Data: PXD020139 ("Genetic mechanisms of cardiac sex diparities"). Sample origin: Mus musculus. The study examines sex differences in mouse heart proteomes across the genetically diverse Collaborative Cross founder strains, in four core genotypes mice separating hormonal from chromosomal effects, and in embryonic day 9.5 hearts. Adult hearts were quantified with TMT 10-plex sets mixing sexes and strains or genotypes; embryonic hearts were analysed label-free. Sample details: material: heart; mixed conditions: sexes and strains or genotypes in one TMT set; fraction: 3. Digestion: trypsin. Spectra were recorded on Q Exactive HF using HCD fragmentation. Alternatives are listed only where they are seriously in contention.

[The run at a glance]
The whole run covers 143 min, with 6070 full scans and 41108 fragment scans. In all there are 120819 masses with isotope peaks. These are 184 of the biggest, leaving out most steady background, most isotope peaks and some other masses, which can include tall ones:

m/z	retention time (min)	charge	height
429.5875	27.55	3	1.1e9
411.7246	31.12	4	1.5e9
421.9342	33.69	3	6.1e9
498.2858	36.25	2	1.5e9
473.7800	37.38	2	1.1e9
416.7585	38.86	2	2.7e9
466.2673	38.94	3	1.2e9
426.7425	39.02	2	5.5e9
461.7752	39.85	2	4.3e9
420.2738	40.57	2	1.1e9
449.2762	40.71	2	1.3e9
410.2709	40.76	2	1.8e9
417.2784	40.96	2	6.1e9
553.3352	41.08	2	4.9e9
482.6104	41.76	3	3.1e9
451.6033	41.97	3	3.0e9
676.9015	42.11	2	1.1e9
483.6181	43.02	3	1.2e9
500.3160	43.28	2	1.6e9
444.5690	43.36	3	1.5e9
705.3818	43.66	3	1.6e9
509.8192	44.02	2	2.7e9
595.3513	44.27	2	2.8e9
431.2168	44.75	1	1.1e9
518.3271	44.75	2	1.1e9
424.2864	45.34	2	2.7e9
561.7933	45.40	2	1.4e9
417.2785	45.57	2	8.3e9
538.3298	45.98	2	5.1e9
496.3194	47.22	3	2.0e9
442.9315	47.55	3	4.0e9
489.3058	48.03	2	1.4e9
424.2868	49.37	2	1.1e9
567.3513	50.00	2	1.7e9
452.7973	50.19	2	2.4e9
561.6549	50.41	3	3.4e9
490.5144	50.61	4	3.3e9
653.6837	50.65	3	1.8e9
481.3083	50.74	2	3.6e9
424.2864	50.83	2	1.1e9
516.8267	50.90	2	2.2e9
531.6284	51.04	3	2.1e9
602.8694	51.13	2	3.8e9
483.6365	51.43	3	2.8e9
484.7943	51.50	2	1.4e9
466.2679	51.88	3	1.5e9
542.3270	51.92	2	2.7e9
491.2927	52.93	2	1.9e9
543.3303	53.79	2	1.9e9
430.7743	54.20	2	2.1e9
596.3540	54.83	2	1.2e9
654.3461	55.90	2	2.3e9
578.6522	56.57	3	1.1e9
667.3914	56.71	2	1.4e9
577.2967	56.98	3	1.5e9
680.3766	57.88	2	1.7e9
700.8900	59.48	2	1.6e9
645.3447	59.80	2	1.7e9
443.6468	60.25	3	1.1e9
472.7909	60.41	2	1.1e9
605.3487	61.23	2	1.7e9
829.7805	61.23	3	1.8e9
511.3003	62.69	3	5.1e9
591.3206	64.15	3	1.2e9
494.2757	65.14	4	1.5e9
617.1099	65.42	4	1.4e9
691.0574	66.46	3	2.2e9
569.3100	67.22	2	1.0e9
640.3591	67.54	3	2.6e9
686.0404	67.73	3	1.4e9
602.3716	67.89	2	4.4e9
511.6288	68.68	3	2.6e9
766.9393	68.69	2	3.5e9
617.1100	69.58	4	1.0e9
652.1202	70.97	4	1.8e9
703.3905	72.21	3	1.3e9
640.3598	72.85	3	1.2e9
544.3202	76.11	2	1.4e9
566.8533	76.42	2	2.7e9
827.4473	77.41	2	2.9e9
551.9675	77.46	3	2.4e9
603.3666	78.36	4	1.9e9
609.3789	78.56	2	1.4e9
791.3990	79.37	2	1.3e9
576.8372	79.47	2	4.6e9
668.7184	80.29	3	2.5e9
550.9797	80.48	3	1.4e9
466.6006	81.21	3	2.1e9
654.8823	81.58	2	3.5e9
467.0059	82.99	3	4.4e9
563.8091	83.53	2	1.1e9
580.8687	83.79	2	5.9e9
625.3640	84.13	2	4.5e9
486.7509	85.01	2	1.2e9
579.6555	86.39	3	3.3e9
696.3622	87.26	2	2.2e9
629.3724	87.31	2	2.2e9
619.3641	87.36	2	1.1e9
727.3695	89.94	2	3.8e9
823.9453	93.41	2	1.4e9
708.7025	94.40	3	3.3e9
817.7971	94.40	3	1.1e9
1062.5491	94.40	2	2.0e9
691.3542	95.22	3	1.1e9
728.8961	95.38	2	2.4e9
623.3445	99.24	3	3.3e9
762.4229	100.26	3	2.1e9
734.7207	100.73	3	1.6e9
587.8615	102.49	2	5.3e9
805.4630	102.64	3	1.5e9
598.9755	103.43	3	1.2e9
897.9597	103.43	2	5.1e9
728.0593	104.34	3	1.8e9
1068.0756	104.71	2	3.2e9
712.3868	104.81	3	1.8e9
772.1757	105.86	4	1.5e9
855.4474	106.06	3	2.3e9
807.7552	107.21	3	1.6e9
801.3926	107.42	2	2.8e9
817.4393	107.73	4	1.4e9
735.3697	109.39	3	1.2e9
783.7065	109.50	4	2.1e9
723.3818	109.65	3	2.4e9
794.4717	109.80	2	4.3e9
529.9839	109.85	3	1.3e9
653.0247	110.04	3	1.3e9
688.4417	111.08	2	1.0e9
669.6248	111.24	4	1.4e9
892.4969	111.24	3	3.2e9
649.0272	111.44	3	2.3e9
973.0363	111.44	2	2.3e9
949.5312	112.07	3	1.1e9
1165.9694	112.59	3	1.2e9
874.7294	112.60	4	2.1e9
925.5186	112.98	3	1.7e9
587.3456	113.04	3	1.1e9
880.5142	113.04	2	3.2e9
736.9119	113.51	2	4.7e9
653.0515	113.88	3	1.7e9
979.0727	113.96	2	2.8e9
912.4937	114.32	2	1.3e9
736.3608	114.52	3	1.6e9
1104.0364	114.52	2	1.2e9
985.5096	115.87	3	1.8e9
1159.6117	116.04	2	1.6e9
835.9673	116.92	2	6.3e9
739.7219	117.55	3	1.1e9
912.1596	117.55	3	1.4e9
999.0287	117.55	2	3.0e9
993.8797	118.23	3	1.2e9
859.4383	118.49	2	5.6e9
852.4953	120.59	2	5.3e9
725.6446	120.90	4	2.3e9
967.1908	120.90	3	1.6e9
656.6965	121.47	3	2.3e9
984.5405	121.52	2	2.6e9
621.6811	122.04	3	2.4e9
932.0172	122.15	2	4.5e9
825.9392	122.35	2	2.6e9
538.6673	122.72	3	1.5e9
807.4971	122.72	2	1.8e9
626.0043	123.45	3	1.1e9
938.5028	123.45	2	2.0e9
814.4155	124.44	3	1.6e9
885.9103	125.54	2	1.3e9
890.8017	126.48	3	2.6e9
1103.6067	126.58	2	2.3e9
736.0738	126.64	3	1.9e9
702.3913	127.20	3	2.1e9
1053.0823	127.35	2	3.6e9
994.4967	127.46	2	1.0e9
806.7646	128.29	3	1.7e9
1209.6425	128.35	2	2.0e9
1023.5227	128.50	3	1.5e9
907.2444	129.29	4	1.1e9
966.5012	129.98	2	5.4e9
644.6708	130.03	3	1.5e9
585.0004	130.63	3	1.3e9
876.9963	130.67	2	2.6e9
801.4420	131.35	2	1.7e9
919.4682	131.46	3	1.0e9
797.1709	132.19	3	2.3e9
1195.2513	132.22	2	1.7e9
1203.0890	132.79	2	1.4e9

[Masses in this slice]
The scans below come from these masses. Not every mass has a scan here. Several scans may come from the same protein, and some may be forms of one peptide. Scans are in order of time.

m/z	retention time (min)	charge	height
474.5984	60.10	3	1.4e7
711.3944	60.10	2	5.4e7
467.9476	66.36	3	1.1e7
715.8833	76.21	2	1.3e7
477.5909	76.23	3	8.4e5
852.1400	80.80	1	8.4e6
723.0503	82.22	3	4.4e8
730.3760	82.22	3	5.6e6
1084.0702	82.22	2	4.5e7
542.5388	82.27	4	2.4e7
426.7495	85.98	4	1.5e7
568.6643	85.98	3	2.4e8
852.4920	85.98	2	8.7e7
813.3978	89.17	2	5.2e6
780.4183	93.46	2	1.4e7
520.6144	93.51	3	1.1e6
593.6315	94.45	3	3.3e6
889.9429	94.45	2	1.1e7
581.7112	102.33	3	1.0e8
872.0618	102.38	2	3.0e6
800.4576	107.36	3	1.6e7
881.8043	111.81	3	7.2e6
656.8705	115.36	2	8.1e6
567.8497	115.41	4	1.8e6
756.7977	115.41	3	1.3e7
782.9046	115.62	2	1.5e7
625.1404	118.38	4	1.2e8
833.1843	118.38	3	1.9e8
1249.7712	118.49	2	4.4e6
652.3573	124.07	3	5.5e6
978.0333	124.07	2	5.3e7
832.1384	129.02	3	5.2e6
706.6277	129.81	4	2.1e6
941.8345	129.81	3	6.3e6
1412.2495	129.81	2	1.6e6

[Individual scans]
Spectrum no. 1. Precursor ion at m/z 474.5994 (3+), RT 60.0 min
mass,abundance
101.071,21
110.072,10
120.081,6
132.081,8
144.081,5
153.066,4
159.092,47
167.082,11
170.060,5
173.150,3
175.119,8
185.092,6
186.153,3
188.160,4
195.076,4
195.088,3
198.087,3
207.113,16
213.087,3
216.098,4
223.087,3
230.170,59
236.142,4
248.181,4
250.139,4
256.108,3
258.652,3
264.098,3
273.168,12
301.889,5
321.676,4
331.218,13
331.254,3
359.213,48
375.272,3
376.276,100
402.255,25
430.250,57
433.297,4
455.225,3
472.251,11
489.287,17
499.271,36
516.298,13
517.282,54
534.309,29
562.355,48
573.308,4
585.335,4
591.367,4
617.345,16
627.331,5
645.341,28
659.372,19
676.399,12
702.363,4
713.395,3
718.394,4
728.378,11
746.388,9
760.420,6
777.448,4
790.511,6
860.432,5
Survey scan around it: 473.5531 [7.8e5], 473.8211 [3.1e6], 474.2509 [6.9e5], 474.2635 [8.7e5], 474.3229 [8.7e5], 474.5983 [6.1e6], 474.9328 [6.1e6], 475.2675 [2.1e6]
Ranking:
1) (tmt)-EASQTNWK(tmt), 0.99
Source protein: Titin (Ttn, A2ASS6)
Peak labels: {"376.276": "y1", "230.170": "tag ion", "430.250": "b2", "517.282": "b3", "359.213": "b1", "562.355": "y2", "159.092": "immonium W", "499.271": "b3-H2O", "645.341": "b4", "402.255": "a2", "101.071": "immonium Q", "659.372": "y3-NH3", "489.287": "a3", "617.345": "a4", "331.218": "a1", "676.399": "y3", "273.168": "y2-NH3²⁺", "728.378": "b5-H2O", "746.388": "b5", "760.420": "y4-NH3", "860.432": "b6", "627.331": "b4-H2O", "216.098": "int SQ", "718.394": "a5", "777.448": "y4", "198.087": "int SQ-H2O"}

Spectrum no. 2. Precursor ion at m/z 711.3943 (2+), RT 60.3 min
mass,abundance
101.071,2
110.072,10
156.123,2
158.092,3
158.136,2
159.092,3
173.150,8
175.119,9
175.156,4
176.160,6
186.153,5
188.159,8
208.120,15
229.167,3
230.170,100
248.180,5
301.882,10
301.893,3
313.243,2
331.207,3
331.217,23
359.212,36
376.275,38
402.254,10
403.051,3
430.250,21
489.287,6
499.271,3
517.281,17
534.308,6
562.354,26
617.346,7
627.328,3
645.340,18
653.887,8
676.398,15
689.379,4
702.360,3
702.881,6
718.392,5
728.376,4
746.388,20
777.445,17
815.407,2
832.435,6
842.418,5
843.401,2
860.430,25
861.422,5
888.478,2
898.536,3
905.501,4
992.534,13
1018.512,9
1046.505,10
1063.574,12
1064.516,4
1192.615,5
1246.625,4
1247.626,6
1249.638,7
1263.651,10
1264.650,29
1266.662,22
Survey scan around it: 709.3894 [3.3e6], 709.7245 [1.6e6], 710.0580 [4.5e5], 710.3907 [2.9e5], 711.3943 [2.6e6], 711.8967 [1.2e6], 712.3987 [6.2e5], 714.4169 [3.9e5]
Same neutral mass as scan 1, in a different charge state and at about the same time. Recurring here: scan 1's b3, b4, b5, b6, y1, y2, y3 and y4.
Ranking:
1) (tmt)-EASQTNWK(tmt), 0.99
Source protein: Titin (Ttn, A2ASS6)
Peak labels: {"230.170": "tag ion", "376.275": "y1", "359.212": "b1", "562.354": "y2", "860.430": "b6", "331.217": "a1", "430.250": "b2", "746.388": "b5", "645.340": "b4", "777.445": "y4", "517.281": "b3", "676.398": "y3", "992.534": "y6", "1063.574": "y7", "402.254": "a2", "1046.505": "b7", "1018.512": "a7", "617.346": "a4", "832.435": "a6", "702.881": "precursor-NH3²⁺", "489.287": "a3", "842.418": "b6-H2O", "718.392": "a5", "905.501": "y5", "728.376": "b5-H2O", "499.271": "b3-H2O", "159.092": "immonium W", "627.328": "b4-H2O", "101.071": "immonium Q", "888.478": "y5-NH3", "843.401": "b6-NH3"}

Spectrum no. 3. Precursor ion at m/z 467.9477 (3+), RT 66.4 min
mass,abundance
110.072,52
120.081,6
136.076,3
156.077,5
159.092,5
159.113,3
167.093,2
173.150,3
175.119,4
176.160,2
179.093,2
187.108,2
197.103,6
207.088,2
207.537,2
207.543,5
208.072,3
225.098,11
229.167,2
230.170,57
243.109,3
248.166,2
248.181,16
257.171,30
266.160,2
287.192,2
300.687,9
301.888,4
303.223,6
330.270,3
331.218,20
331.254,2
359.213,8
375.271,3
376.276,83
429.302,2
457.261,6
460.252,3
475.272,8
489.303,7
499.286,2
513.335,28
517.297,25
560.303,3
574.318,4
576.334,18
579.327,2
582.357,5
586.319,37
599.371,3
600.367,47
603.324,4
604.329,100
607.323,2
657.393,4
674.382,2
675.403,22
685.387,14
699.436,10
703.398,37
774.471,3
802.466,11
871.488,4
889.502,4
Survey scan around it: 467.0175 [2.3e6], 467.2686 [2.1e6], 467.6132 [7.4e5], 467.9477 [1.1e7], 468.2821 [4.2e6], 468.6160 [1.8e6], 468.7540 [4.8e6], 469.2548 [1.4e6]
Ranking:
1) (tmt)-TWSVVSHK(tmt), 0.99
Source protein: Titin (Ttn, A2ASS6)
Peak labels: {"604.329": "b3", "376.276": "y1", "230.170": "tag ion", "110.072": "immonium H", "600.367": "y3", "586.319": "b3-H2O", "703.398": "b4", "257.171": "y2²⁺", "513.335": "y2", "517.297": "b2", "675.403": "a4", "331.218": "b1", "576.334": "a3", "685.387": "b4-H2O", "802.466": "b5", "225.098": "int SH", "699.436": "y4", "300.687": "y3²⁺", "489.303": "a2", "303.223": "a1", "197.103": "int SH-CO", "159.092": "immonium W", "582.357": "y3-H2O", "889.502": "b6", "871.488": "b6-H2O", "159.113": "int SV-CO", "774.471": "a5", "499.286": "b2-H2O", "187.108": "int SV", "207.088": "int SH-H2O"}

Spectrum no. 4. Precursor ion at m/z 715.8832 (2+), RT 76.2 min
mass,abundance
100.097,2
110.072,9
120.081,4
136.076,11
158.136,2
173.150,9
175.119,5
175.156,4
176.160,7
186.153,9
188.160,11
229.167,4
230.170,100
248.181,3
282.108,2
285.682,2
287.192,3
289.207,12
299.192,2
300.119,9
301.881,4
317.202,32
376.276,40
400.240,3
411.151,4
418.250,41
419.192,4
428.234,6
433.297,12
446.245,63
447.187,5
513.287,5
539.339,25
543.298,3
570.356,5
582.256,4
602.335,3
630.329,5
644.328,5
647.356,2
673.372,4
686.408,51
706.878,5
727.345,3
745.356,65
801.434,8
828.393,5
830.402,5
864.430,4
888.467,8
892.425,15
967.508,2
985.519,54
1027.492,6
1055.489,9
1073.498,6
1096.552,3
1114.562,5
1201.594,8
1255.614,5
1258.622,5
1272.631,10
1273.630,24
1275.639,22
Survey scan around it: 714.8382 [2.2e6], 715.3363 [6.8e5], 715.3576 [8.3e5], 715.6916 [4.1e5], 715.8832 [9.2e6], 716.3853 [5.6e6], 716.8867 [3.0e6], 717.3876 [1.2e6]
Ranking:
1) (tmt)-SEPSDFYK(tmt), 0.99
Source protein: Titin (Ttn, A2ASS6)
Peak labels: {"230.170": "tag ion", "745.356": "b5", "446.245": "b2", "985.519": "y6", "686.408": "y3", "418.250": "a2", "376.276": "y1", "317.202": "b1", "539.339": "y2", "892.425": "b6", "289.207": "a1", "136.076": "immonium Y", "300.119": "int PSD", "1055.489": "b7", "801.434": "y4", "888.467": "y5", "428.234": "b2-H2O", "1027.492": "a7", "447.187": "int PSDF", "1114.562": "y7", "706.878": "precursor-H2O²⁺", "630.329": "b4", "120.081": "immonium F", "864.430": "a6", "543.298": "b3", "1096.552": "y7-H2O", "602.335": "a4", "727.345": "b5-H2O", "282.108": "int PSD-H2O", "967.508": "y6-H2O"}

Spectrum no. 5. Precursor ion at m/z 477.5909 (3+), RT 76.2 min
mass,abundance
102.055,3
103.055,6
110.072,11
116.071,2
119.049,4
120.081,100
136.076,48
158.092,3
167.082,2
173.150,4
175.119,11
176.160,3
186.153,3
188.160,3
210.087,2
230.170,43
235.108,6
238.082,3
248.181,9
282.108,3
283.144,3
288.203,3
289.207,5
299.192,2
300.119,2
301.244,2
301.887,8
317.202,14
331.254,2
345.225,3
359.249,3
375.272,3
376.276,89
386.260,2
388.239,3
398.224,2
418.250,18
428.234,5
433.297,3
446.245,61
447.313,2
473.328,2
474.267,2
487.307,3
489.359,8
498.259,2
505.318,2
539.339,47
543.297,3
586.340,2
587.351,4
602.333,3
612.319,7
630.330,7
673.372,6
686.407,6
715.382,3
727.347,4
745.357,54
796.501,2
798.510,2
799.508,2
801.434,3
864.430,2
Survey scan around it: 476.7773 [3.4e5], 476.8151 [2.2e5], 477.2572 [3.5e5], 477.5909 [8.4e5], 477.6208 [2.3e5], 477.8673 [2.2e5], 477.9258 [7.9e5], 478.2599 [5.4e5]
The same neutral mass as scan 4, at another charge and at about the same time. Shared peaks include that scan's b2, b3, b4, b5, y1, y2, y3 and y4.
Ranking:
1) (tmt)-SEPSDFYK(tmt), 0.99
Source protein: Titin (Ttn, A2ASS6)
Peak labels: {"120.081": "immonium F", "376.276": "y1", "446.245": "b2", "745.357": "b5", "136.076": "immonium Y", "539.339": "y2", "230.170": "tag ion", "418.250": "a2", "317.202": "b1", "612.319": "b4-H2O", "630.330": "b4", "686.407": "y3", "289.207": "a1", "428.234": "b2-H2O", "727.347": "b5-H2O", "602.333": "a4", "102.055": "immonium E", "282.108": "int PSD-H2O", "801.434": "y4", "359.249": "y1-NH3", "543.297": "b3", "300.119": "int PSD"}

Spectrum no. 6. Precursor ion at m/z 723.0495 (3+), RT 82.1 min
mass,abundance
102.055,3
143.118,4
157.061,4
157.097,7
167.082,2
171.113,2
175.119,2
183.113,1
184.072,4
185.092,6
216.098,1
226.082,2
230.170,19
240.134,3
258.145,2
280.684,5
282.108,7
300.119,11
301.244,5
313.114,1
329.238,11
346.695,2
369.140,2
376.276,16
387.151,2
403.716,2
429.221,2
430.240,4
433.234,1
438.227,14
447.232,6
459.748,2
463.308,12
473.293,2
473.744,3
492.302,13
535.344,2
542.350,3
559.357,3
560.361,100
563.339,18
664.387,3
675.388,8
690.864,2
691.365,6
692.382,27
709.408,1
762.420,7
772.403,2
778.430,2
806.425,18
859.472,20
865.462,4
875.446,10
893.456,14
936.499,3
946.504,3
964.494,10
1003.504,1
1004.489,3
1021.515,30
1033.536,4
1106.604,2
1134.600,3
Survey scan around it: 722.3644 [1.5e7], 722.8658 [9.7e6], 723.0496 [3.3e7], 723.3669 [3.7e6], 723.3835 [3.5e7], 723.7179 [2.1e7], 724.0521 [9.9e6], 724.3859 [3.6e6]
Ranking:
1) (tmt)-VYAENSAGLSSPSDPSK(tmt), 0.99
Source protein: Titin (Ttn, A2ASS6)
Peak labels: {"560.361": "y3", "1021.515": "b8", "692.382": "b4", "859.472": "y6", "230.170": "tag ion", "563.339": "b3", "806.425": "b5", "376.276": "y1", "893.456": "b6", "492.302": "b2", "463.308": "y2", "300.119": "int PSD", "329.238": "b1", "964.494": "b7", "875.446": "b6-H2O", "675.388": "y4", "762.420": "y5", "157.097": "int SP-CO", "282.108": "int PSD-H2O", "185.092": "int SP", "280.684": "y3²⁺", "301.244": "a1", "143.118": "int GL-CO", "430.240": "y6²⁺", "865.462": "a6", "1033.536": "y8", "946.504": "y7", "240.134": "int GLS-H2O", "664.387": "a4", "542.350": "y3-H2O", "1004.489": "b8-NH3", "1134.600": "b9", "102.055": "immonium E", "936.499": "a7", "387.151": "int SPSD", "778.430": "a5", "171.113": "int GL", "535.344": "a3", "1106.604": "a9", "167.082": "int SP-H2O", "258.145": "int GLS", "216.098": "int SAG", "1003.504": "b8-H2O"}

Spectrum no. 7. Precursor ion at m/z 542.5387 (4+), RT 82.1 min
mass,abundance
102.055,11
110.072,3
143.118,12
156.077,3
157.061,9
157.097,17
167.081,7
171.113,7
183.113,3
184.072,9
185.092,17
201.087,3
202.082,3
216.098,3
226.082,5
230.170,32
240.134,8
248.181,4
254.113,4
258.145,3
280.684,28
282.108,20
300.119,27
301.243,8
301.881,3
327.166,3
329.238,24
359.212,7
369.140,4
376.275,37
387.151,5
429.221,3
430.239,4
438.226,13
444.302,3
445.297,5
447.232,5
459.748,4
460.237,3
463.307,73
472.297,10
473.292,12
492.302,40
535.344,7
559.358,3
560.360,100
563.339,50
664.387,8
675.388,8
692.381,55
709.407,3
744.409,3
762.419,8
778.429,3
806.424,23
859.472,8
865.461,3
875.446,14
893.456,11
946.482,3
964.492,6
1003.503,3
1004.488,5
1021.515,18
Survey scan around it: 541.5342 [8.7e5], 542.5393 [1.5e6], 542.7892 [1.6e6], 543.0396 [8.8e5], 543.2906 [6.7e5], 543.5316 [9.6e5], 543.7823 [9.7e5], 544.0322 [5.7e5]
Same neutral mass as scan 6, at another charge and at about the same time. Shared peaks include that scan's y1, y2, y3, y3²⁺, y4, y5, y6 and y6²⁺.
Ranking:
1) (tmt)-VYAENSAGLSSPSDPSK(tmt), 0.99
Source protein: Titin (Ttn, A2ASS6)
Peak labels: {"560.360": "y3", "463.307": "y2", "692.381": "b4", "563.339": "b3", "492.302": "b2", "376.275": "y1", "230.170": "tag ion", "280.684": "y3²⁺", "300.119": "int PSD", "329.238": "b1", "806.424": "b5", "282.108": "int PSD-H2O", "1021.515": "b8", "157.097": "int SP-CO", "185.092": "int SP", "875.446": "b6-H2O", "143.118": "int GL-CO", "102.055": "immonium E", "893.456": "b6", "184.072": "int NS-H2O", "301.243": "a1", "664.387": "a4", "240.134": "int GLS-H2O", "762.419": "y5", "675.388": "y4", "859.472": "y6", "171.113": "int GL", "167.081": "int SP-H2O", "535.344": "a3", "964.492": "b7", "387.151": "int SPSD", "1004.488": "b8-NH3", "445.297": "y2-H2O", "430.239": "y6²⁺", "865.461": "a6", "778.429": "a5", "202.082": "int NS", "216.098": "int SAG", "258.145": "int GLS", "1003.503": "b8-H2O", "744.409": "y5-H2O", "201.087": "int AE", "946.482": "b7-H2O"}

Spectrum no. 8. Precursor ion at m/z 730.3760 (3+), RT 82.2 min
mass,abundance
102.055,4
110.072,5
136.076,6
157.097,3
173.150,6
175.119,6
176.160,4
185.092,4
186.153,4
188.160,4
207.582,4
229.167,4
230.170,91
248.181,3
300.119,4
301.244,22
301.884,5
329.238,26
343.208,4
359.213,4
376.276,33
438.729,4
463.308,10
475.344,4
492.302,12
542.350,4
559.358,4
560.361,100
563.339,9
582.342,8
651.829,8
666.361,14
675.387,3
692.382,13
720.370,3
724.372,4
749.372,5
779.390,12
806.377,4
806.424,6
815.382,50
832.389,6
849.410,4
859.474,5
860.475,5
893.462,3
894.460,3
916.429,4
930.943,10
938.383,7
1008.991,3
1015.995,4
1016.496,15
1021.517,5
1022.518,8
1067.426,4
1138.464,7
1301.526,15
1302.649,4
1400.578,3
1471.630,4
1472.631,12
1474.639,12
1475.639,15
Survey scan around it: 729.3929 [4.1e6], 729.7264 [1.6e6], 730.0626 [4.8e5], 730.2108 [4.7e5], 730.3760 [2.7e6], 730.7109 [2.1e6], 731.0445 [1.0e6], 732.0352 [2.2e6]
Ranking: no confident match

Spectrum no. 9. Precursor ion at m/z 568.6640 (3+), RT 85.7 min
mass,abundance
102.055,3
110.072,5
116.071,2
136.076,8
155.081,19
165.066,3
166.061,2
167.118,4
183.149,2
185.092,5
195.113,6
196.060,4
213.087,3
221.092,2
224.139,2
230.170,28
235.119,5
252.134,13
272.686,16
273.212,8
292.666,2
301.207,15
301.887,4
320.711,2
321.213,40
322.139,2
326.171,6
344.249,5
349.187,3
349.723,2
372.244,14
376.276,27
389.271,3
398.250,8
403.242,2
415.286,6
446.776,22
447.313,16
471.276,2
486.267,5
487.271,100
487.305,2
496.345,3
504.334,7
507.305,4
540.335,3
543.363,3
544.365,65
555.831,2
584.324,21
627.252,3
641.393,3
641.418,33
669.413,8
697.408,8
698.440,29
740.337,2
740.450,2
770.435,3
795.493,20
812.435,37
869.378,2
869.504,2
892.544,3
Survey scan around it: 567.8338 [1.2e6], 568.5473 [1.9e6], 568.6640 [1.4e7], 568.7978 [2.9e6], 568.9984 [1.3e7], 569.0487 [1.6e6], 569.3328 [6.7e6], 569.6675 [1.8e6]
Ranking:
1) (tmt)-AADPIDPPGPPAK(tmt), 0.99
Source protein: Titin (Ttn, A2ASS6)
Peak labels: {"487.271": "b3", "544.365": "y3", "321.213": "y4²⁺", "812.435": "b6", "641.418": "y4", "698.440": "y5", "230.170": "tag ion", "376.276": "y1", "446.776": "y7²⁺", "584.324": "b4", "795.493": "y6", "155.081": "int PG", "447.313": "y2", "272.686": "y3²⁺", "301.207": "b1", "372.244": "b2", "252.134": "int PPG", "669.413": "a5", "398.250": "y6²⁺", "697.408": "b5", "273.212": "a1", "195.113": "int PP", "326.171": "int DPI", "185.092": "int DP-CO", "344.249": "a2", "167.118": "int PP-CO", "213.087": "int DP", "892.544": "y7", "349.187": "int PPGP", "349.723": "y5²⁺"}

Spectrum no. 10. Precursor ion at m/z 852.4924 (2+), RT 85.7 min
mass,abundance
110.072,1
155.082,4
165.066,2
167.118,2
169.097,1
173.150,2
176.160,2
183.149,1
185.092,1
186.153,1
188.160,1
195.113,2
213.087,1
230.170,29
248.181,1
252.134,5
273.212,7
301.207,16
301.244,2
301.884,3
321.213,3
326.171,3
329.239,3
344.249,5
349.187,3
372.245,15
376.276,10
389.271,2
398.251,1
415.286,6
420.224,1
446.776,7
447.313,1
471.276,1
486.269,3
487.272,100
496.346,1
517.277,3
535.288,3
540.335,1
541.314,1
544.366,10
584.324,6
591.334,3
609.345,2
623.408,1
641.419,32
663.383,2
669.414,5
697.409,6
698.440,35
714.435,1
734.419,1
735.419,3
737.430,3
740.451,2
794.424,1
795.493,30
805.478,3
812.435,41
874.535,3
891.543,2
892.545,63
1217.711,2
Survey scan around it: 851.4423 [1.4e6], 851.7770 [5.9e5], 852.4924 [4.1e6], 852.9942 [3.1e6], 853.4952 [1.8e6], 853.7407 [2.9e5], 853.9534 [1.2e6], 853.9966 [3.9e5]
The same neutral mass as scan 9, in a different charge state and at about the same time. The peaks in common include scan 9's y2, y3, y4, y5, y6, y6²⁺, y7 and y7²⁺.
Ranking:
1) (tmt)-AADPIDPPGPPAK(tmt), 0.99
Source protein: Titin (Ttn, A2ASS6)
Peak labels: {"487.272": "b3", "892.545": "y7", "812.435": "b6", "698.440": "y5", "641.419": "y4", "795.493": "y6", "230.170": "tag ion", "301.207": "b1", "372.245": "b2", "544.366": "y3", "376.276": "y1", "273.212": "a1", "446.776": "y7²⁺", "584.324": "b4", "697.409": "b5", "669.414": "a5", "344.249": "a2", "252.134": "int PPG", "155.082": "int PG", "349.187": "int PPGP", "517.277": "int PPGPPA", "326.171": "int DPI", "1217.711": "y10", "167.118": "int PP-CO", "195.113": "int PP", "794.424": "b6-H2O", "398.251": "y6²⁺", "447.313": "y2", "185.092": "int DP-CO", "420.224": "int PGPPA", "213.087": "int DP", "169.097": "int PA", "623.408": "y4-H2O"}

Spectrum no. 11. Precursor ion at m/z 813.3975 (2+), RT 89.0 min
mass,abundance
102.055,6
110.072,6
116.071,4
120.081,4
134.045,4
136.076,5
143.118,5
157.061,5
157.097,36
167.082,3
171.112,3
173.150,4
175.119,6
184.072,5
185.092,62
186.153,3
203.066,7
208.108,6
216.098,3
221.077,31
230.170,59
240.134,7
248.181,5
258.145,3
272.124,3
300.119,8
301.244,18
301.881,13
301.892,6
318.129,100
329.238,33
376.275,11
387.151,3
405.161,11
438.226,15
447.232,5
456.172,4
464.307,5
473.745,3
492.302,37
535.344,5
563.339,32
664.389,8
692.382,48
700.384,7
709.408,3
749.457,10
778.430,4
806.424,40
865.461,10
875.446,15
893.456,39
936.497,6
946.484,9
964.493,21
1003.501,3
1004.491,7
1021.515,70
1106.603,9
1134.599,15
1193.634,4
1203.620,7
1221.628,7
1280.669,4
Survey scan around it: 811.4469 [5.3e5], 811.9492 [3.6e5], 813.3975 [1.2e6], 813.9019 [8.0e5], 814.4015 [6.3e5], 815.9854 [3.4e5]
Relative to scan 7, this peptide measures about 541.35 Da lighter. The peaks in common include that scan's b1, b2, b3, b4, b5, b6, b7 and b8. Shifted by that mass: scan 7's y4 to 134.045 (y1 here), y5 to 221.077 (y2 here), y6 to 318.129 (y3 here).
Ranking:
1) (tmt)-VYAENSAGLSSPSD, 0.99
Source protein: Titin (Ttn, A2ASS6)
Peak labels: {"318.129": "y3", "1021.515": "b8", "185.092": "int SP", "230.170": "tag ion", "692.382": "b4", "806.424": "b5", "893.456": "b6", "492.302": "b2", "157.097": "int SP-CO", "329.238": "b1", "563.339": "b3", "221.077": "y2", "964.493": "b7", "301.244": "a1", "875.446": "b6-H2O", "1134.599": "b9", "405.161": "y4", "865.461": "a6", "1106.603": "a9", "946.484": "b7-H2O", "300.119": "y3-H2O", "664.389": "a4", "1221.628": "b10", "1203.620": "b10-H2O", "203.066": "y2-H2O", "1004.491": "b8-NH3", "240.134": "int GLS-H2O", "936.497": "a7", "102.055": "immonium E", "143.118": "int GL-CO", "464.307": "a2", "535.344": "a3", "136.076": "immonium Y", "778.430": "a5", "134.045": "y1", "1193.634": "a10", "258.145": "int GLS", "387.151": "y4-H2O", "272.124": "int SSP", "1003.501": "b8-H2O", "167.082": "int SP-H2O", "171.112": "int GL", "216.098": "int SAG"}

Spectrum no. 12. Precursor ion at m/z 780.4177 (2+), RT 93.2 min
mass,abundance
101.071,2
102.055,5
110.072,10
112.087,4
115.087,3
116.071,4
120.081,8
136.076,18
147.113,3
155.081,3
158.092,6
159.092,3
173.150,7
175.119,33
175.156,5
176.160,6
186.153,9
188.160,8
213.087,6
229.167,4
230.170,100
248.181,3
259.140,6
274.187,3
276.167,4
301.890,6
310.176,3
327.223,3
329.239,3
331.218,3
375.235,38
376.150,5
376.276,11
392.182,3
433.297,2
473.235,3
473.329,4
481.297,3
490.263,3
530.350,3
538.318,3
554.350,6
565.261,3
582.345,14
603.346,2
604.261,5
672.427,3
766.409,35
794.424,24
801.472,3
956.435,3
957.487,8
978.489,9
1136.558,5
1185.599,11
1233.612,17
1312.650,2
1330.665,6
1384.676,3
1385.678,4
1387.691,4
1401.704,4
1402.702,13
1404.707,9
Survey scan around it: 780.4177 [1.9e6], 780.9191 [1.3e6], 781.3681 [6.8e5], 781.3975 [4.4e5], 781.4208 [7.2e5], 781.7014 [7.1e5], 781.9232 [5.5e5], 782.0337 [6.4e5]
Ranking:
1) (tmt)-PPGTPDYIDVTR, 0.99
Source protein: Titin (Ttn, A2ASS6)
Peak labels: {"230.170": "tag ion", "375.235": "y3", "766.409": "y6", "175.119": "y1", "794.424": "b6", "136.076": "immonium Y", "1233.612": "y11", "582.345": "b4", "1185.599": "b9", "978.489": "y8", "957.487": "b7", "554.350": "a4", "259.140": "y2-NH3", "213.087": "int PD", "158.092": "y1-NH3", "376.150": "int PDY", "1136.558": "y10", "604.261": "int PDYID", "276.167": "y2", "112.087": "immonium R-NH3", "490.263": "y4", "392.182": "int DYI", "155.081": "int PG", "473.235": "y4-NH3", "481.297": "b3", "327.223": "b1", "603.346": "y5"}

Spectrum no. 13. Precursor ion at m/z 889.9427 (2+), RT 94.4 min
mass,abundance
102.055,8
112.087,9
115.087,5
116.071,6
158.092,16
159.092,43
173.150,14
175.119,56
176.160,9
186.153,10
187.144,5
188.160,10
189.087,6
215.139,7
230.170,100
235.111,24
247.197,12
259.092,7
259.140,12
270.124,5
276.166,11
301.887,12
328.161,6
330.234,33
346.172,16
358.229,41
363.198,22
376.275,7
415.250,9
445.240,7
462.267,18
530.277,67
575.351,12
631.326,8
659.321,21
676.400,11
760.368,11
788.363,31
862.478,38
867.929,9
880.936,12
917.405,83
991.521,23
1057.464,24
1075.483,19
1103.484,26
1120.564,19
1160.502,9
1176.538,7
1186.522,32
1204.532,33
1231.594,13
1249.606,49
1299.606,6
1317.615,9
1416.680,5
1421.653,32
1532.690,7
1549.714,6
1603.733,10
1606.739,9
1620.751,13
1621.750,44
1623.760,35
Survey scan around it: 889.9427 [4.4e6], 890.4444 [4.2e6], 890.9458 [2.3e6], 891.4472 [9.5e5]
Ranking:
1) (tmt)-QGDEEEWTIVSTR, 0.99
Source protein: Titin (Ttn, A2ASS6)
Peak labels: {"230.170": "tag ion", "917.405": "b6", "530.277": "b3", "175.119": "y1", "1249.606": "y10", "159.092": "immonium W", "358.229": "b1", "862.478": "y7", "1204.532": "b8", "330.234": "a1", "1421.653": "y12", "1186.522": "b8-H2O", "788.363": "b5", "1103.484": "b7", "991.521": "y8", "363.198": "y3", "659.321": "b4", "1120.564": "y9", "1075.483": "a7", "462.267": "y4", "158.092": "y1-NH3", "346.172": "y3-NH3", "1231.594": "y10-H2O", "880.936": "precursor-H2O²⁺", "259.140": "y2-NH3", "575.351": "y5", "676.400": "y6", "760.368": "a5", "276.166": "y2", "415.250": "b2", "112.087": "immonium R-NH3", "1317.615": "b9", "631.326": "a4", "102.055": "immonium E", "445.240": "y4-NH3", "215.139": "int TI", "1176.538": "a8", "259.092": "int EE", "1299.606": "b9-H2O", "189.087": "int ST", "1416.680": "b10", "187.144": "int TI-CO"}

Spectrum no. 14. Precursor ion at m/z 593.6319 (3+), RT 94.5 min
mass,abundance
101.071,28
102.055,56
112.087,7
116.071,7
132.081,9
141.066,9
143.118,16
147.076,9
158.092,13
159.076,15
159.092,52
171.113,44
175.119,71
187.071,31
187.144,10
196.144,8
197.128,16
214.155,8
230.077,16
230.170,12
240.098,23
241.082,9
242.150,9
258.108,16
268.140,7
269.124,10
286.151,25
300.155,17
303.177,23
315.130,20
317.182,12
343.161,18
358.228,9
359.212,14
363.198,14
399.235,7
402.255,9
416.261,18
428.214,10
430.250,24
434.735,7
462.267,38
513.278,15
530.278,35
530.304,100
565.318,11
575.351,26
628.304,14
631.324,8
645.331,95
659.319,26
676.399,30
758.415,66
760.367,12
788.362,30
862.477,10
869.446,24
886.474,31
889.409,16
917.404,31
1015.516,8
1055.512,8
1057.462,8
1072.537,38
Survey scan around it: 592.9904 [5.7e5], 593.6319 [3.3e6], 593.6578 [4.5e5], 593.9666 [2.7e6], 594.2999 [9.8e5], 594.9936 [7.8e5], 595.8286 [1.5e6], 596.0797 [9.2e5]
The same neutral mass as scan 13, in a different charge state and at about the same time. Recurring here: scan 13's b5, b6, y1, y3, y4, y5, y6 and y7.
Ranking:
1) (tmt)-QGDEEEWTIVSTR, 0.99
Source protein: Titin (Ttn, A2ASS6)
Peak labels: {"175.119": "y1", "102.055": "immonium E", "159.092": "immonium W", "462.267": "y4", "530.278": "b3", "917.404": "b6", "788.362": "b5", "676.399": "y6", "101.071": "immonium Q", "575.351": "y5", "659.319": "b4", "889.409": "a6", "363.198": "y3", "158.092": "y1-NH3", "760.367": "a5", "230.170": "tag ion", "862.477": "y7", "358.228": "b1", "631.324": "a4", "112.087": "immonium R-NH3"}

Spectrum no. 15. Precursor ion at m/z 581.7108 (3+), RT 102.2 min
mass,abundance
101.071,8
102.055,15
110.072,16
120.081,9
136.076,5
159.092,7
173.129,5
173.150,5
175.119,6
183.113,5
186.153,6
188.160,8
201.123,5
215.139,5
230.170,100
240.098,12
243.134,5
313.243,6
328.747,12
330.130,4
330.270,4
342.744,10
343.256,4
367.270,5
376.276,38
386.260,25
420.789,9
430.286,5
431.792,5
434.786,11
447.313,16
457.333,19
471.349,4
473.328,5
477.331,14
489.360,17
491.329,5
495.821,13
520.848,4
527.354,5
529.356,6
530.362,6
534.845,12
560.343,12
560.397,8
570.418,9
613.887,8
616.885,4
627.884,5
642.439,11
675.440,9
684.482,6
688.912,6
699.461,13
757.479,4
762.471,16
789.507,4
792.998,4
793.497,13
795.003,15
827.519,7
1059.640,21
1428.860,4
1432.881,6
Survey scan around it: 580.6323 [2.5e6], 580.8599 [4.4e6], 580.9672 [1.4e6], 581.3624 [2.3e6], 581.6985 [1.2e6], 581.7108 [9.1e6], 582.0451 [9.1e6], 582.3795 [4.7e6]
Ranking:
1) (tmt)-PK(tmt)PSISWLK(tmt), 0.99
Source protein: Titin (Ttn, A2ASS6)
Peak labels: {"230.170": "tag ion", "376.276": "y1", "1059.640": "y7", "489.360": "y2", "762.471": "y4", "534.845": "b6²⁺", "434.786": "b4²⁺", "342.744": "b2²⁺", "675.440": "y3", "159.092": "immonium W", "684.482": "b2", "491.329": "b5²⁺", "627.884": "b7²⁺", "471.349": "y2-H2O"}

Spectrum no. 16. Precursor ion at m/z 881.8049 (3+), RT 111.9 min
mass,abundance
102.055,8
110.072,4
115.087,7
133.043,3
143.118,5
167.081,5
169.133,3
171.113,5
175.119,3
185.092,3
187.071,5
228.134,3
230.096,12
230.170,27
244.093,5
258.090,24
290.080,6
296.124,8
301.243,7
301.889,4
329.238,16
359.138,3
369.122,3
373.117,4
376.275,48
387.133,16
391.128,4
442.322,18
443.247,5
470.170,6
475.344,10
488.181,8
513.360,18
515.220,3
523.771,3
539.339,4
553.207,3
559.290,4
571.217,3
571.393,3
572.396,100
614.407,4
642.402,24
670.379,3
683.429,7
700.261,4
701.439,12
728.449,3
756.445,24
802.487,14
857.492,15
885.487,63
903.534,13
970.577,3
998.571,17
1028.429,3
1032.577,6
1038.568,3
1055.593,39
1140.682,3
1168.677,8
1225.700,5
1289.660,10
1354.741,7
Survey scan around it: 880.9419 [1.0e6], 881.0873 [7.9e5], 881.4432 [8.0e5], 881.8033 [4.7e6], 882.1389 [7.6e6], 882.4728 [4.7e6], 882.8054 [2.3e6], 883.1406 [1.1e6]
Ranking:
1) (tmt)-VLAENEIGIGEPC(cam)ETTEPVK(tmt), 0.99
Source protein: Titin (Ttn, A2ASS6)
Peak labels: {"572.396": "y3", "885.487": "b6", "376.275": "y1", "1055.593": "b8", "230.170": "tag ion", "258.090": "int PC(cam)", "642.402": "b4", "756.445": "b5", "442.322": "b2", "513.360": "b3", "998.571": "b7", "329.238": "b1", "387.133": "int EPC(cam)", "857.492": "a6", "802.487": "y5", "903.534": "y6", "230.096": "int PC(cam)-CO", "701.439": "y4", "1289.660": "y9", "475.344": "y2", "1168.677": "b9", "102.055": "immonium E", "488.181": "int PC(cam)ET", "1354.741": "b11", "301.243": "a1", "683.429": "y4-H2O", "1032.577": "y7", "290.080": "int C(cam)E", "171.113": "int IG", "1225.700": "b10", "187.071": "int GE", "143.118": "int IG-CO", "244.093": "int EN", "614.407": "a4", "391.128": "int C(cam)ET", "373.117": "int C(cam)ET-H2O", "970.577": "a7", "133.043": "immonium C(cam)", "369.122": "int EPC(cam)-H2O", "228.134": "int GIG", "1140.682": "a9", "728.449": "a5", "1038.568": "b8-NH3"}

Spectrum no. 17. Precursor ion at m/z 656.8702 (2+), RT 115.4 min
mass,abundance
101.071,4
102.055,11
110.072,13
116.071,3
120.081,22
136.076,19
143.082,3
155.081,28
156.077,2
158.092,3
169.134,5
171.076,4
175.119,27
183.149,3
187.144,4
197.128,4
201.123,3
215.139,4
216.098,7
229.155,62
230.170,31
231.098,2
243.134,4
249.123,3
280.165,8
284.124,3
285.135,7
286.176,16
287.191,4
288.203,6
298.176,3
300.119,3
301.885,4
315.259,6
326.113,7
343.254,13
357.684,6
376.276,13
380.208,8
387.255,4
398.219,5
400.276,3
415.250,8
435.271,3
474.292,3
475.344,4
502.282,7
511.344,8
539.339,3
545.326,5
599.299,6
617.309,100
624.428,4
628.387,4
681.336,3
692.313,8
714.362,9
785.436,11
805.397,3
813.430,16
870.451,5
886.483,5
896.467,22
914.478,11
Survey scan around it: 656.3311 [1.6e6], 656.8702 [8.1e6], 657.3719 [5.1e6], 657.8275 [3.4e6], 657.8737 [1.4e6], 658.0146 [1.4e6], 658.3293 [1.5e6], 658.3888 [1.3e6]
Ranking:
1) (tmt)-GQSDPVTIGPL, 0.99
Source protein: Titin (Ttn, A2ASS6)
Peak labels: {"617.309": "b4", "229.155": "y2", "230.170": "tag ion", "155.081": "int GP", "896.467": "b7-H2O", "813.430": "b6", "286.176": "y3", "785.436": "a6", "914.478": "b7", "714.362": "b5", "415.250": "b2", "280.165": "int PVT-H2O", "216.098": "int QS", "502.282": "b3", "599.299": "b4-H2O", "169.134": "int PV-CO", "886.483": "a7", "215.139": "int TI", "187.144": "int TI-CO", "101.071": "immonium Q", "387.255": "a2", "197.128": "int PV", "287.191": "b1", "201.123": "int VT", "298.176": "int PVT", "474.292": "a3", "300.119": "int SDP"}

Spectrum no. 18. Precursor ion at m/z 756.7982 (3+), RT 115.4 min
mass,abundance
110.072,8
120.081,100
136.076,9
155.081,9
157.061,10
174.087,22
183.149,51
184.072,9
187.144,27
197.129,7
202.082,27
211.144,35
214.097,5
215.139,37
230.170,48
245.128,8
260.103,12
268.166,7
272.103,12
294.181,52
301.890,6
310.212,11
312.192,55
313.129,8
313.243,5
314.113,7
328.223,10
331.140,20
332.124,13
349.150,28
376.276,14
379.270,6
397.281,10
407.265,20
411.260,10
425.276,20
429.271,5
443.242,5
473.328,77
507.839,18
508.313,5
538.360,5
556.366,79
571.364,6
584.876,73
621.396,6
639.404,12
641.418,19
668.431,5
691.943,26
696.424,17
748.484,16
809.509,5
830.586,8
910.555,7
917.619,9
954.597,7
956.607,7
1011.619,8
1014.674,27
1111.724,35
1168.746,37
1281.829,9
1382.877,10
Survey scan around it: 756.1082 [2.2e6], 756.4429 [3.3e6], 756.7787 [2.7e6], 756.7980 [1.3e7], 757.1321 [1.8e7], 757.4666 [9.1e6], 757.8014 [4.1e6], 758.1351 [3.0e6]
Ranking:
1) NSFPITIITLGPPSK(tmt)PK(tmt), 0.99
Source protein: Titin (Ttn, A2ASS6)
Peak labels: {"120.081": "immonium F", "556.366": "y6²⁺", "473.328": "y2", "584.876": "y7²⁺", "312.192": "int PIT", "294.181": "int PIT-H2O", "183.149": "int PI-CO", "230.170": "tag ion", "1168.746": "y7", "215.139": "int IT", "211.144": "int PI", "1111.724": "y6", "349.150": "b3", "1014.674": "y5", "187.144": "int IT-CO", "202.082": "b2", "691.943": "y9²⁺", "174.087": "a2", "425.276": "int PITI", "331.140": "b3-H2O", "641.418": "y8²⁺", "507.839": "y5²⁺", "748.484": "y10²⁺", "376.276": "y1", "332.124": "b3-NH3", "639.404": "int PPSK(tmt)", "310.212": "int ITI-H2O", "328.223": "int ITI", "1382.877": "y9", "184.072": "b2-H2O", "917.619": "y4", "1281.829": "y8", "155.081": "int GP", "245.128": "int FP", "830.586": "y3", "268.166": "int LGP", "197.129": "int IT-H2O", "538.360": "int PITII", "429.271": "int TIIT"}

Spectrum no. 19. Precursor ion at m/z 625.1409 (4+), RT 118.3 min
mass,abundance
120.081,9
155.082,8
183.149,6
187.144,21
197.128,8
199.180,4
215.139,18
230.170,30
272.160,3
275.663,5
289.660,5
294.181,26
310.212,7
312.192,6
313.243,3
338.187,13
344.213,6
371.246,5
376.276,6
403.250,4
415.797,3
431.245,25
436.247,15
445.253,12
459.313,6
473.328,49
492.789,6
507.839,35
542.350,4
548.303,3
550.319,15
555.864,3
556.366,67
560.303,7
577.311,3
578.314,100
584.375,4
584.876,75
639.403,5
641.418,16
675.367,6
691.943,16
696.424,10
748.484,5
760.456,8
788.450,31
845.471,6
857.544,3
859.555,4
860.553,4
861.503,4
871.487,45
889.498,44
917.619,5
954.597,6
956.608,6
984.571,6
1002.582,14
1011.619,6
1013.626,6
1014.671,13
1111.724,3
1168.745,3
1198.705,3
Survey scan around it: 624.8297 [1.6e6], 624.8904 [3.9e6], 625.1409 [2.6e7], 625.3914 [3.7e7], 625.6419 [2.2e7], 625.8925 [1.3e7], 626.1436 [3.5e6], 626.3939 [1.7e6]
Compared with scan 18, the neutral mass is about 229.16 Da heavier. Shared peaks include that scan's y5²⁺, y6, y6²⁺, y7, y7²⁺, y8²⁺, y9²⁺ and y10²⁺. Shifted by that mass: that scan's b2 to 431.245, b3 to 578.314.
Ranking:
1) (tmt)-NSFPITIITLGPPSK(tmt)PK(tmt), 0.99
Source protein: Titin (Ttn, A2ASS6)
Peak labels: {"578.314": "b3", "584.876": "y7²⁺", "556.366": "y6²⁺", "473.328": "y2", "871.487": "b6-H2O", "889.498": "b6", "507.839": "y5²⁺", "788.450": "b5", "230.170": "tag ion", "294.181": "int PIT-H2O", "431.245": "b2", "187.144": "int IT-CO", "215.139": "int IT", "691.943": "y9²⁺", "641.418": "y8²⁺", "550.319": "a3", "1002.582": "b7", "1014.671": "y5", "120.081": "immonium F", "155.082": "int GP", "760.456": "a5", "197.128": "int IT-H2O", "560.303": "b3-H2O", "459.313": "y4²⁺", "675.367": "b4", "376.276": "y1", "984.571": "b7-H2O", "312.192": "int PIT", "344.213": "b1", "748.484": "y10²⁺", "917.619": "y4", "639.403": "int PPSK(tmt)", "371.246": "y6³⁺", "861.503": "a6", "542.350": "int PSK(tmt)", "403.250": "a2", "415.797": "y3²⁺", "272.160": "int TLG", "1168.745": "y7", "1198.705": "b9-H2O", "1111.724": "y6"}

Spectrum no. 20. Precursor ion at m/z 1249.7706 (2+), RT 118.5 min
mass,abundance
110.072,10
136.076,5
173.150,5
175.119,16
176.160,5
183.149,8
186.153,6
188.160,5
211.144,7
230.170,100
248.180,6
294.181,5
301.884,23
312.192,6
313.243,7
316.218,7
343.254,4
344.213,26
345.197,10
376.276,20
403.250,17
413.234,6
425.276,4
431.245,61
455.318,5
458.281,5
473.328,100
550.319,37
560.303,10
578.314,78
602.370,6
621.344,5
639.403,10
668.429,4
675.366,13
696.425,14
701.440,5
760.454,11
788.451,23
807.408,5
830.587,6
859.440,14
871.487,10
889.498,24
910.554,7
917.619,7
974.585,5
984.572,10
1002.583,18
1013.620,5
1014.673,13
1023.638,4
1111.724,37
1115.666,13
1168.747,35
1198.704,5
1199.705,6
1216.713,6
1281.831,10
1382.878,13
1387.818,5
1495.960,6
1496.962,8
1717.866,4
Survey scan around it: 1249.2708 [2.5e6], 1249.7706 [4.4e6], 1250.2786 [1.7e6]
Ranking:
1) (tmt)-NSFPITIITLGPPSK(tmt)PK(tmt) at M+1, 0.99
Source protein: Titin (Ttn, A2ASS6)
Peak labels: {"473.328": "y2", "230.170": "tag ion", "578.314": "b3", "431.245": "b2", "1111.724": "y6", "550.319": "a3", "1168.747": "y7", "344.213": "b1", "889.498": "b6", "788.451": "b5", "376.276": "y1", "1002.583": "b7", "403.250": "a2", "1115.666": "b8", "1382.878": "y9", "1014.673": "y5", "675.366": "b4", "760.454": "a5", "639.403": "int PPSK(tmt)", "984.572": "b7-H2O", "871.487": "b6-H2O", "1281.831": "y8", "560.303": "b3-H2O", "1496.962": "y10 M+1", "183.149": "int PI-CO", "316.218": "a1", "211.144": "int PI", "917.619": "y4", "413.234": "b2-H2O", "312.192": "int PIT", "1495.960": "y10", "1199.705": "b9-H2O M+1", "830.587": "y3", "1216.713": "b9", "294.181": "int PIT-H2O", "974.585": "a7", "1198.704": "b9-H2O", "455.318": "y2-H2O", "425.276": "int PITI"}

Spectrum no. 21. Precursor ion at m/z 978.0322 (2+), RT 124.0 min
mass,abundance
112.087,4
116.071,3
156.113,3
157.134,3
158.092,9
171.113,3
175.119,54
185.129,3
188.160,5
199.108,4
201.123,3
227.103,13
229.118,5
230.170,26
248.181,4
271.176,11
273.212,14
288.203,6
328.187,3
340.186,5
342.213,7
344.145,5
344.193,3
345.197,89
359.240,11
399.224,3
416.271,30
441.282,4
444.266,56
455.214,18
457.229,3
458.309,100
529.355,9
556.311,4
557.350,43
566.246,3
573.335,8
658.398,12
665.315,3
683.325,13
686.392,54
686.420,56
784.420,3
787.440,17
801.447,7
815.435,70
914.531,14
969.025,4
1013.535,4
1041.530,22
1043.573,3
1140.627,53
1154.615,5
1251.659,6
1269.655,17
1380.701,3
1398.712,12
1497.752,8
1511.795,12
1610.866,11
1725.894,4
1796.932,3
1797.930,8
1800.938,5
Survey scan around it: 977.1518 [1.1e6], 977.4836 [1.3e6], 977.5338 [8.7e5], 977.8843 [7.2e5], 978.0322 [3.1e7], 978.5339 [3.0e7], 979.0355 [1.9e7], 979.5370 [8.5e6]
Ranking:
1) (tmt)-DVLEEPEIDLDVALR, 0.99
Source protein: Titin (Ttn, A2ASS6)
Peak labels: {"458.309": "y4", "345.197": "b1", "815.435": "b5", "686.420": "y6", "444.266": "b2", "686.392": "b4", "175.119": "y1", "1140.627": "y10", "557.350": "b3", "416.271": "a2", "230.170": "tag ion", "1041.530": "b7", "455.214": "int PEID", "787.440": "a5", "914.531": "y8", "227.103": "int EP", "683.325": "int PEIDLD", "1398.712": "y12", "1511.795": "y13", "658.398": "a4", "271.176": "y2-NH3", "1610.866": "y14", "359.240": "y3", "529.355": "a3", "158.092": "y1-NH3", "1497.752": "b11", "573.335": "y5", "801.447": "y7", "342.213": "y3-NH3", "288.203": "y2", "1251.659": "y11-H2O", "229.118": "int ID", "344.145": "int DLD", "340.186": "int PEI", "1154.615": "b8", "199.108": "int EP-CO", "969.025": "precursor-H2O²⁺", "112.087": "immonium R-NH3", "1013.535": "a7", "441.282": "y4-NH3", "556.311": "y5-NH3", "457.229": "int IDLD", "1043.573": "y9", "157.134": "int AL-CO", "185.129": "int AL", "399.224": "int LDVA", "1380.701": "y12-H2O", "201.123": "int ID-CO", "171.113": "int VA", "328.187": "int LDV", "784.420": "y7-NH3"}

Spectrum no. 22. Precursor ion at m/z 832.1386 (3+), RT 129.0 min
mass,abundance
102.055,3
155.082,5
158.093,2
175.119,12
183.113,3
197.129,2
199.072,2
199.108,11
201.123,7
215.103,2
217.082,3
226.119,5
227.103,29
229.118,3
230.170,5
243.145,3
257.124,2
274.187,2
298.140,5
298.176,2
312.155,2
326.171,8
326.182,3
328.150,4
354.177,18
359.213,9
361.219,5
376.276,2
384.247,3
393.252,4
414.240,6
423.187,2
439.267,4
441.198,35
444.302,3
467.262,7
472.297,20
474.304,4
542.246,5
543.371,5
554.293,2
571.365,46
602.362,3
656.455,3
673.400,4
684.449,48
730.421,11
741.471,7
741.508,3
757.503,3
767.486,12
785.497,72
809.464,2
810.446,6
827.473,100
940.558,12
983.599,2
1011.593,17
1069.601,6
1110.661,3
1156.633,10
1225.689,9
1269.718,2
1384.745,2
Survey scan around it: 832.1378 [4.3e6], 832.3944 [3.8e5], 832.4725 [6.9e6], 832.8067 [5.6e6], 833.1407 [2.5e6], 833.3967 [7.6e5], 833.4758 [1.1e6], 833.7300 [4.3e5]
Ranking:
1) (tmt)-ELVITPEVDLSEIPGAQISVR, 0.99
Source protein: Titin (Ttn, A2ASS6)
Peak labels: {"827.473": "y8", "785.497": "b5", "684.449": "b4", "571.365": "b3", "441.198": "int PEVD", "227.103": "int PE", "472.297": "b2", "354.177": "int PGAQ", "1011.593": "b7", "175.119": "y1", "767.486": "b5-H2O", "940.558": "y9", "199.108": "int TP", "730.421": "y7", "1156.633": "y11", "1225.689": "b9", "359.213": "b1", "326.171": "int PEV", "201.123": "int LS", "467.262": "int PGAQI", "1069.601": "y10", "810.446": "y8-NH3", "414.240": "y8²⁺", "226.119": "int PGA", "543.371": "a3", "230.170": "tag ion", "155.082": "int PG", "361.219": "y3", "328.150": "int TPE", "474.304": "y4", "673.400": "y6", "217.082": "int SE", "757.503": "a5", "1110.661": "b8", "102.055": "immonium E", "602.362": "y5", "183.113": "int LS-H2O", "229.118": "int EV", "444.302": "a2", "656.455": "a4", "809.464": "y8-H2O", "1269.718": "y12", "215.103": "int VD", "554.293": "int PGAQIS", "199.072": "int SE-H2O", "158.093": "y1-NH3", "983.599": "a7", "1384.745": "y13", "257.124": "int GAQ", "274.187": "y2"}

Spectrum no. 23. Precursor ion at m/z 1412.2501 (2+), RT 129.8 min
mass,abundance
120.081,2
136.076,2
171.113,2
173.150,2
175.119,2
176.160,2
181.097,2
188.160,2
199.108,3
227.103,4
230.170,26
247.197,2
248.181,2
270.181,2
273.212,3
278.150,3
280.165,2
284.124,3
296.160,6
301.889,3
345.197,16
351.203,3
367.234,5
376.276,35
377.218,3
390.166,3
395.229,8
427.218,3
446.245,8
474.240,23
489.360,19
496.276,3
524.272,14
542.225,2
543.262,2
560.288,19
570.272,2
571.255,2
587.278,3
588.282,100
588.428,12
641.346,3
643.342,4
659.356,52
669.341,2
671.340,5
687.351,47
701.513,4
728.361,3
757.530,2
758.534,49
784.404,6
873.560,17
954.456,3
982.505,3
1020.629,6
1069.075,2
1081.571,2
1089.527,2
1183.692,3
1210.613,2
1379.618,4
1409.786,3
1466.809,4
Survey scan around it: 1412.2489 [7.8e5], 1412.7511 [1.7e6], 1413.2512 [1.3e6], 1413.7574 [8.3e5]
Ranking:
1) (tmt)-DENVPPTVEFGPEYFDGLVIK(tmt), 0.99
Source protein: Titin (Ttn, A2ASS6)
Peak labels: {"588.282": "b3", "659.356": "a4", "758.534": "y5", "687.351": "b4", "376.276": "y1", "230.170": "tag ion", "474.240": "b2", "560.288": "a3", "489.360": "y2", "873.560": "y6", "345.197": "b1", "524.272": "int PPTVE", "588.428": "y3", "446.245": "a2", "395.229": "int VPPT", "296.160": "int PPT", "784.404": "b5", "1020.629": "y7", "671.340": "int PPTVEF", "227.103": "int PE", "701.513": "y4", "1466.809": "y11", "982.505": "b7", "284.124": "int GPE", "278.150": "int PPT-H2O", "199.108": "int PT", "1409.786": "y10", "1183.692": "y8", "427.218": "int PTVE", "390.166": "int PEY", "669.341": "b4-H2O", "1069.075": "y17²⁺", "270.181": "int GLV", "571.255": "b3-NH3", "1081.571": "b8", "181.097": "int PT-H2O", "1210.613": "b9", "136.076": "immonium Y", "120.081": "immonium F", "570.272": "b3-H2O", "171.113": "int GL"}

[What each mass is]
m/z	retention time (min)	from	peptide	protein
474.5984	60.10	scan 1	(tmt)-EASQTNWK(tmt)	Ttn
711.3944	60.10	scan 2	(tmt)-EASQTNWK(tmt)	Ttn
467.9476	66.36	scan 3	(tmt)-TWSVVSHK(tmt)	Ttn
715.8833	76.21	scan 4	(tmt)-SEPSDFYK(tmt)	Ttn
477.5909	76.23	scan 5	(tmt)-SEPSDFYK(tmt)	Ttn
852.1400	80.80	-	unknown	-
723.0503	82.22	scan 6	(tmt)-VYAENSAGLSSPSDPSK(tmt)	Ttn
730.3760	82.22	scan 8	unknown	-
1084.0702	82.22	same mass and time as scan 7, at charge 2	(tmt)-VYAENSAGLSSPSDPSK(tmt)	Ttn
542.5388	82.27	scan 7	(tmt)-VYAENSAGLSSPSDPSK(tmt)	Ttn
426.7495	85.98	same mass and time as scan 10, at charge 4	(tmt)-AADPIDPPGPPAK(tmt)	Ttn
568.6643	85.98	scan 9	(tmt)-AADPIDPPGPPAK(tmt)	Ttn
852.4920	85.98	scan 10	(tmt)-AADPIDPPGPPAK(tmt)	Ttn
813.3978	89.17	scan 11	(tmt)-VYAENSAGLSSPSD	Ttn
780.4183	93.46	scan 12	(tmt)-PPGTPDYIDVTR	Ttn
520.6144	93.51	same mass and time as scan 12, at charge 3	(tmt)-PPGTPDYIDVTR	Ttn
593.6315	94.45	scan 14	(tmt)-QGDEEEWTIVSTR	Ttn
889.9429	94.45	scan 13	(tmt)-QGDEEEWTIVSTR	Ttn
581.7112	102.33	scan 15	(tmt)-PK(tmt)PSISWLK(tmt)	Ttn
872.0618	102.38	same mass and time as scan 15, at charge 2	(tmt)-PK(tmt)PSISWLK(tmt)	Ttn
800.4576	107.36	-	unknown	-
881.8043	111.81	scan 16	(tmt)-VLAENEIGIGEPC(cam)ETTEPVK(tmt)	Ttn
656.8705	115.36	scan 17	(tmt)-GQSDPVTIGPL	Ttn
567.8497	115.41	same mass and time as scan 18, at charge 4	NSFPITIITLGPPSK(tmt)PK(tmt)	Ttn
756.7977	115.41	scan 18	NSFPITIITLGPPSK(tmt)PK(tmt)	Ttn
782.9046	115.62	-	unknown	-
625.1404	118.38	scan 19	(tmt)-NSFPITIITLGPPSK(tmt)PK(tmt)	Ttn
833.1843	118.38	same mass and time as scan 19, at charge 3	(tmt)-NSFPITIITLGPPSK(tmt)PK(tmt)	Ttn
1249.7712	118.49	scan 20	(tmt)-NSFPITIITLGPPSK(tmt)PK(tmt) at M+1	Ttn
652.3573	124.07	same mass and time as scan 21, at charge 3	(tmt)-DVLEEPEIDLDVALR	Ttn
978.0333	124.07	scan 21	(tmt)-DVLEEPEIDLDVALR	Ttn
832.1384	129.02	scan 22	(tmt)-ELVITPEVDLSEIPGAQISVR	Ttn
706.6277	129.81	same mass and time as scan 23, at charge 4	(tmt)-DENVPPTVEFGPEYFDGLVIK(tmt)	Ttn
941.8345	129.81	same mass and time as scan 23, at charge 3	(tmt)-DENVPPTVEFGPEYFDGLVIK(tmt)	Ttn
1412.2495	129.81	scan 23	(tmt)-DENVPPTVEFGPEYFDGLVIK(tmt)	Ttn

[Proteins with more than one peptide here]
- Scans 1, 2, 3, 4, 5, 6, 7, 9, 10, 11, 12, 13, 14, 15, 16, 17, 18, 19, 20, 21, 22 and 23: 15 peptides of Titin (Ttn, A2ASS6). These scans cover residues 28941-28961, 28996-29008, 29053-29067, 29200-29207, 29228-29247, 29331-29341, 29345-29365, 29380-29388, 29434-29450, 29487-29494, 29620-29636, 29646-29657 and 29740-29760 of its 35213 residues.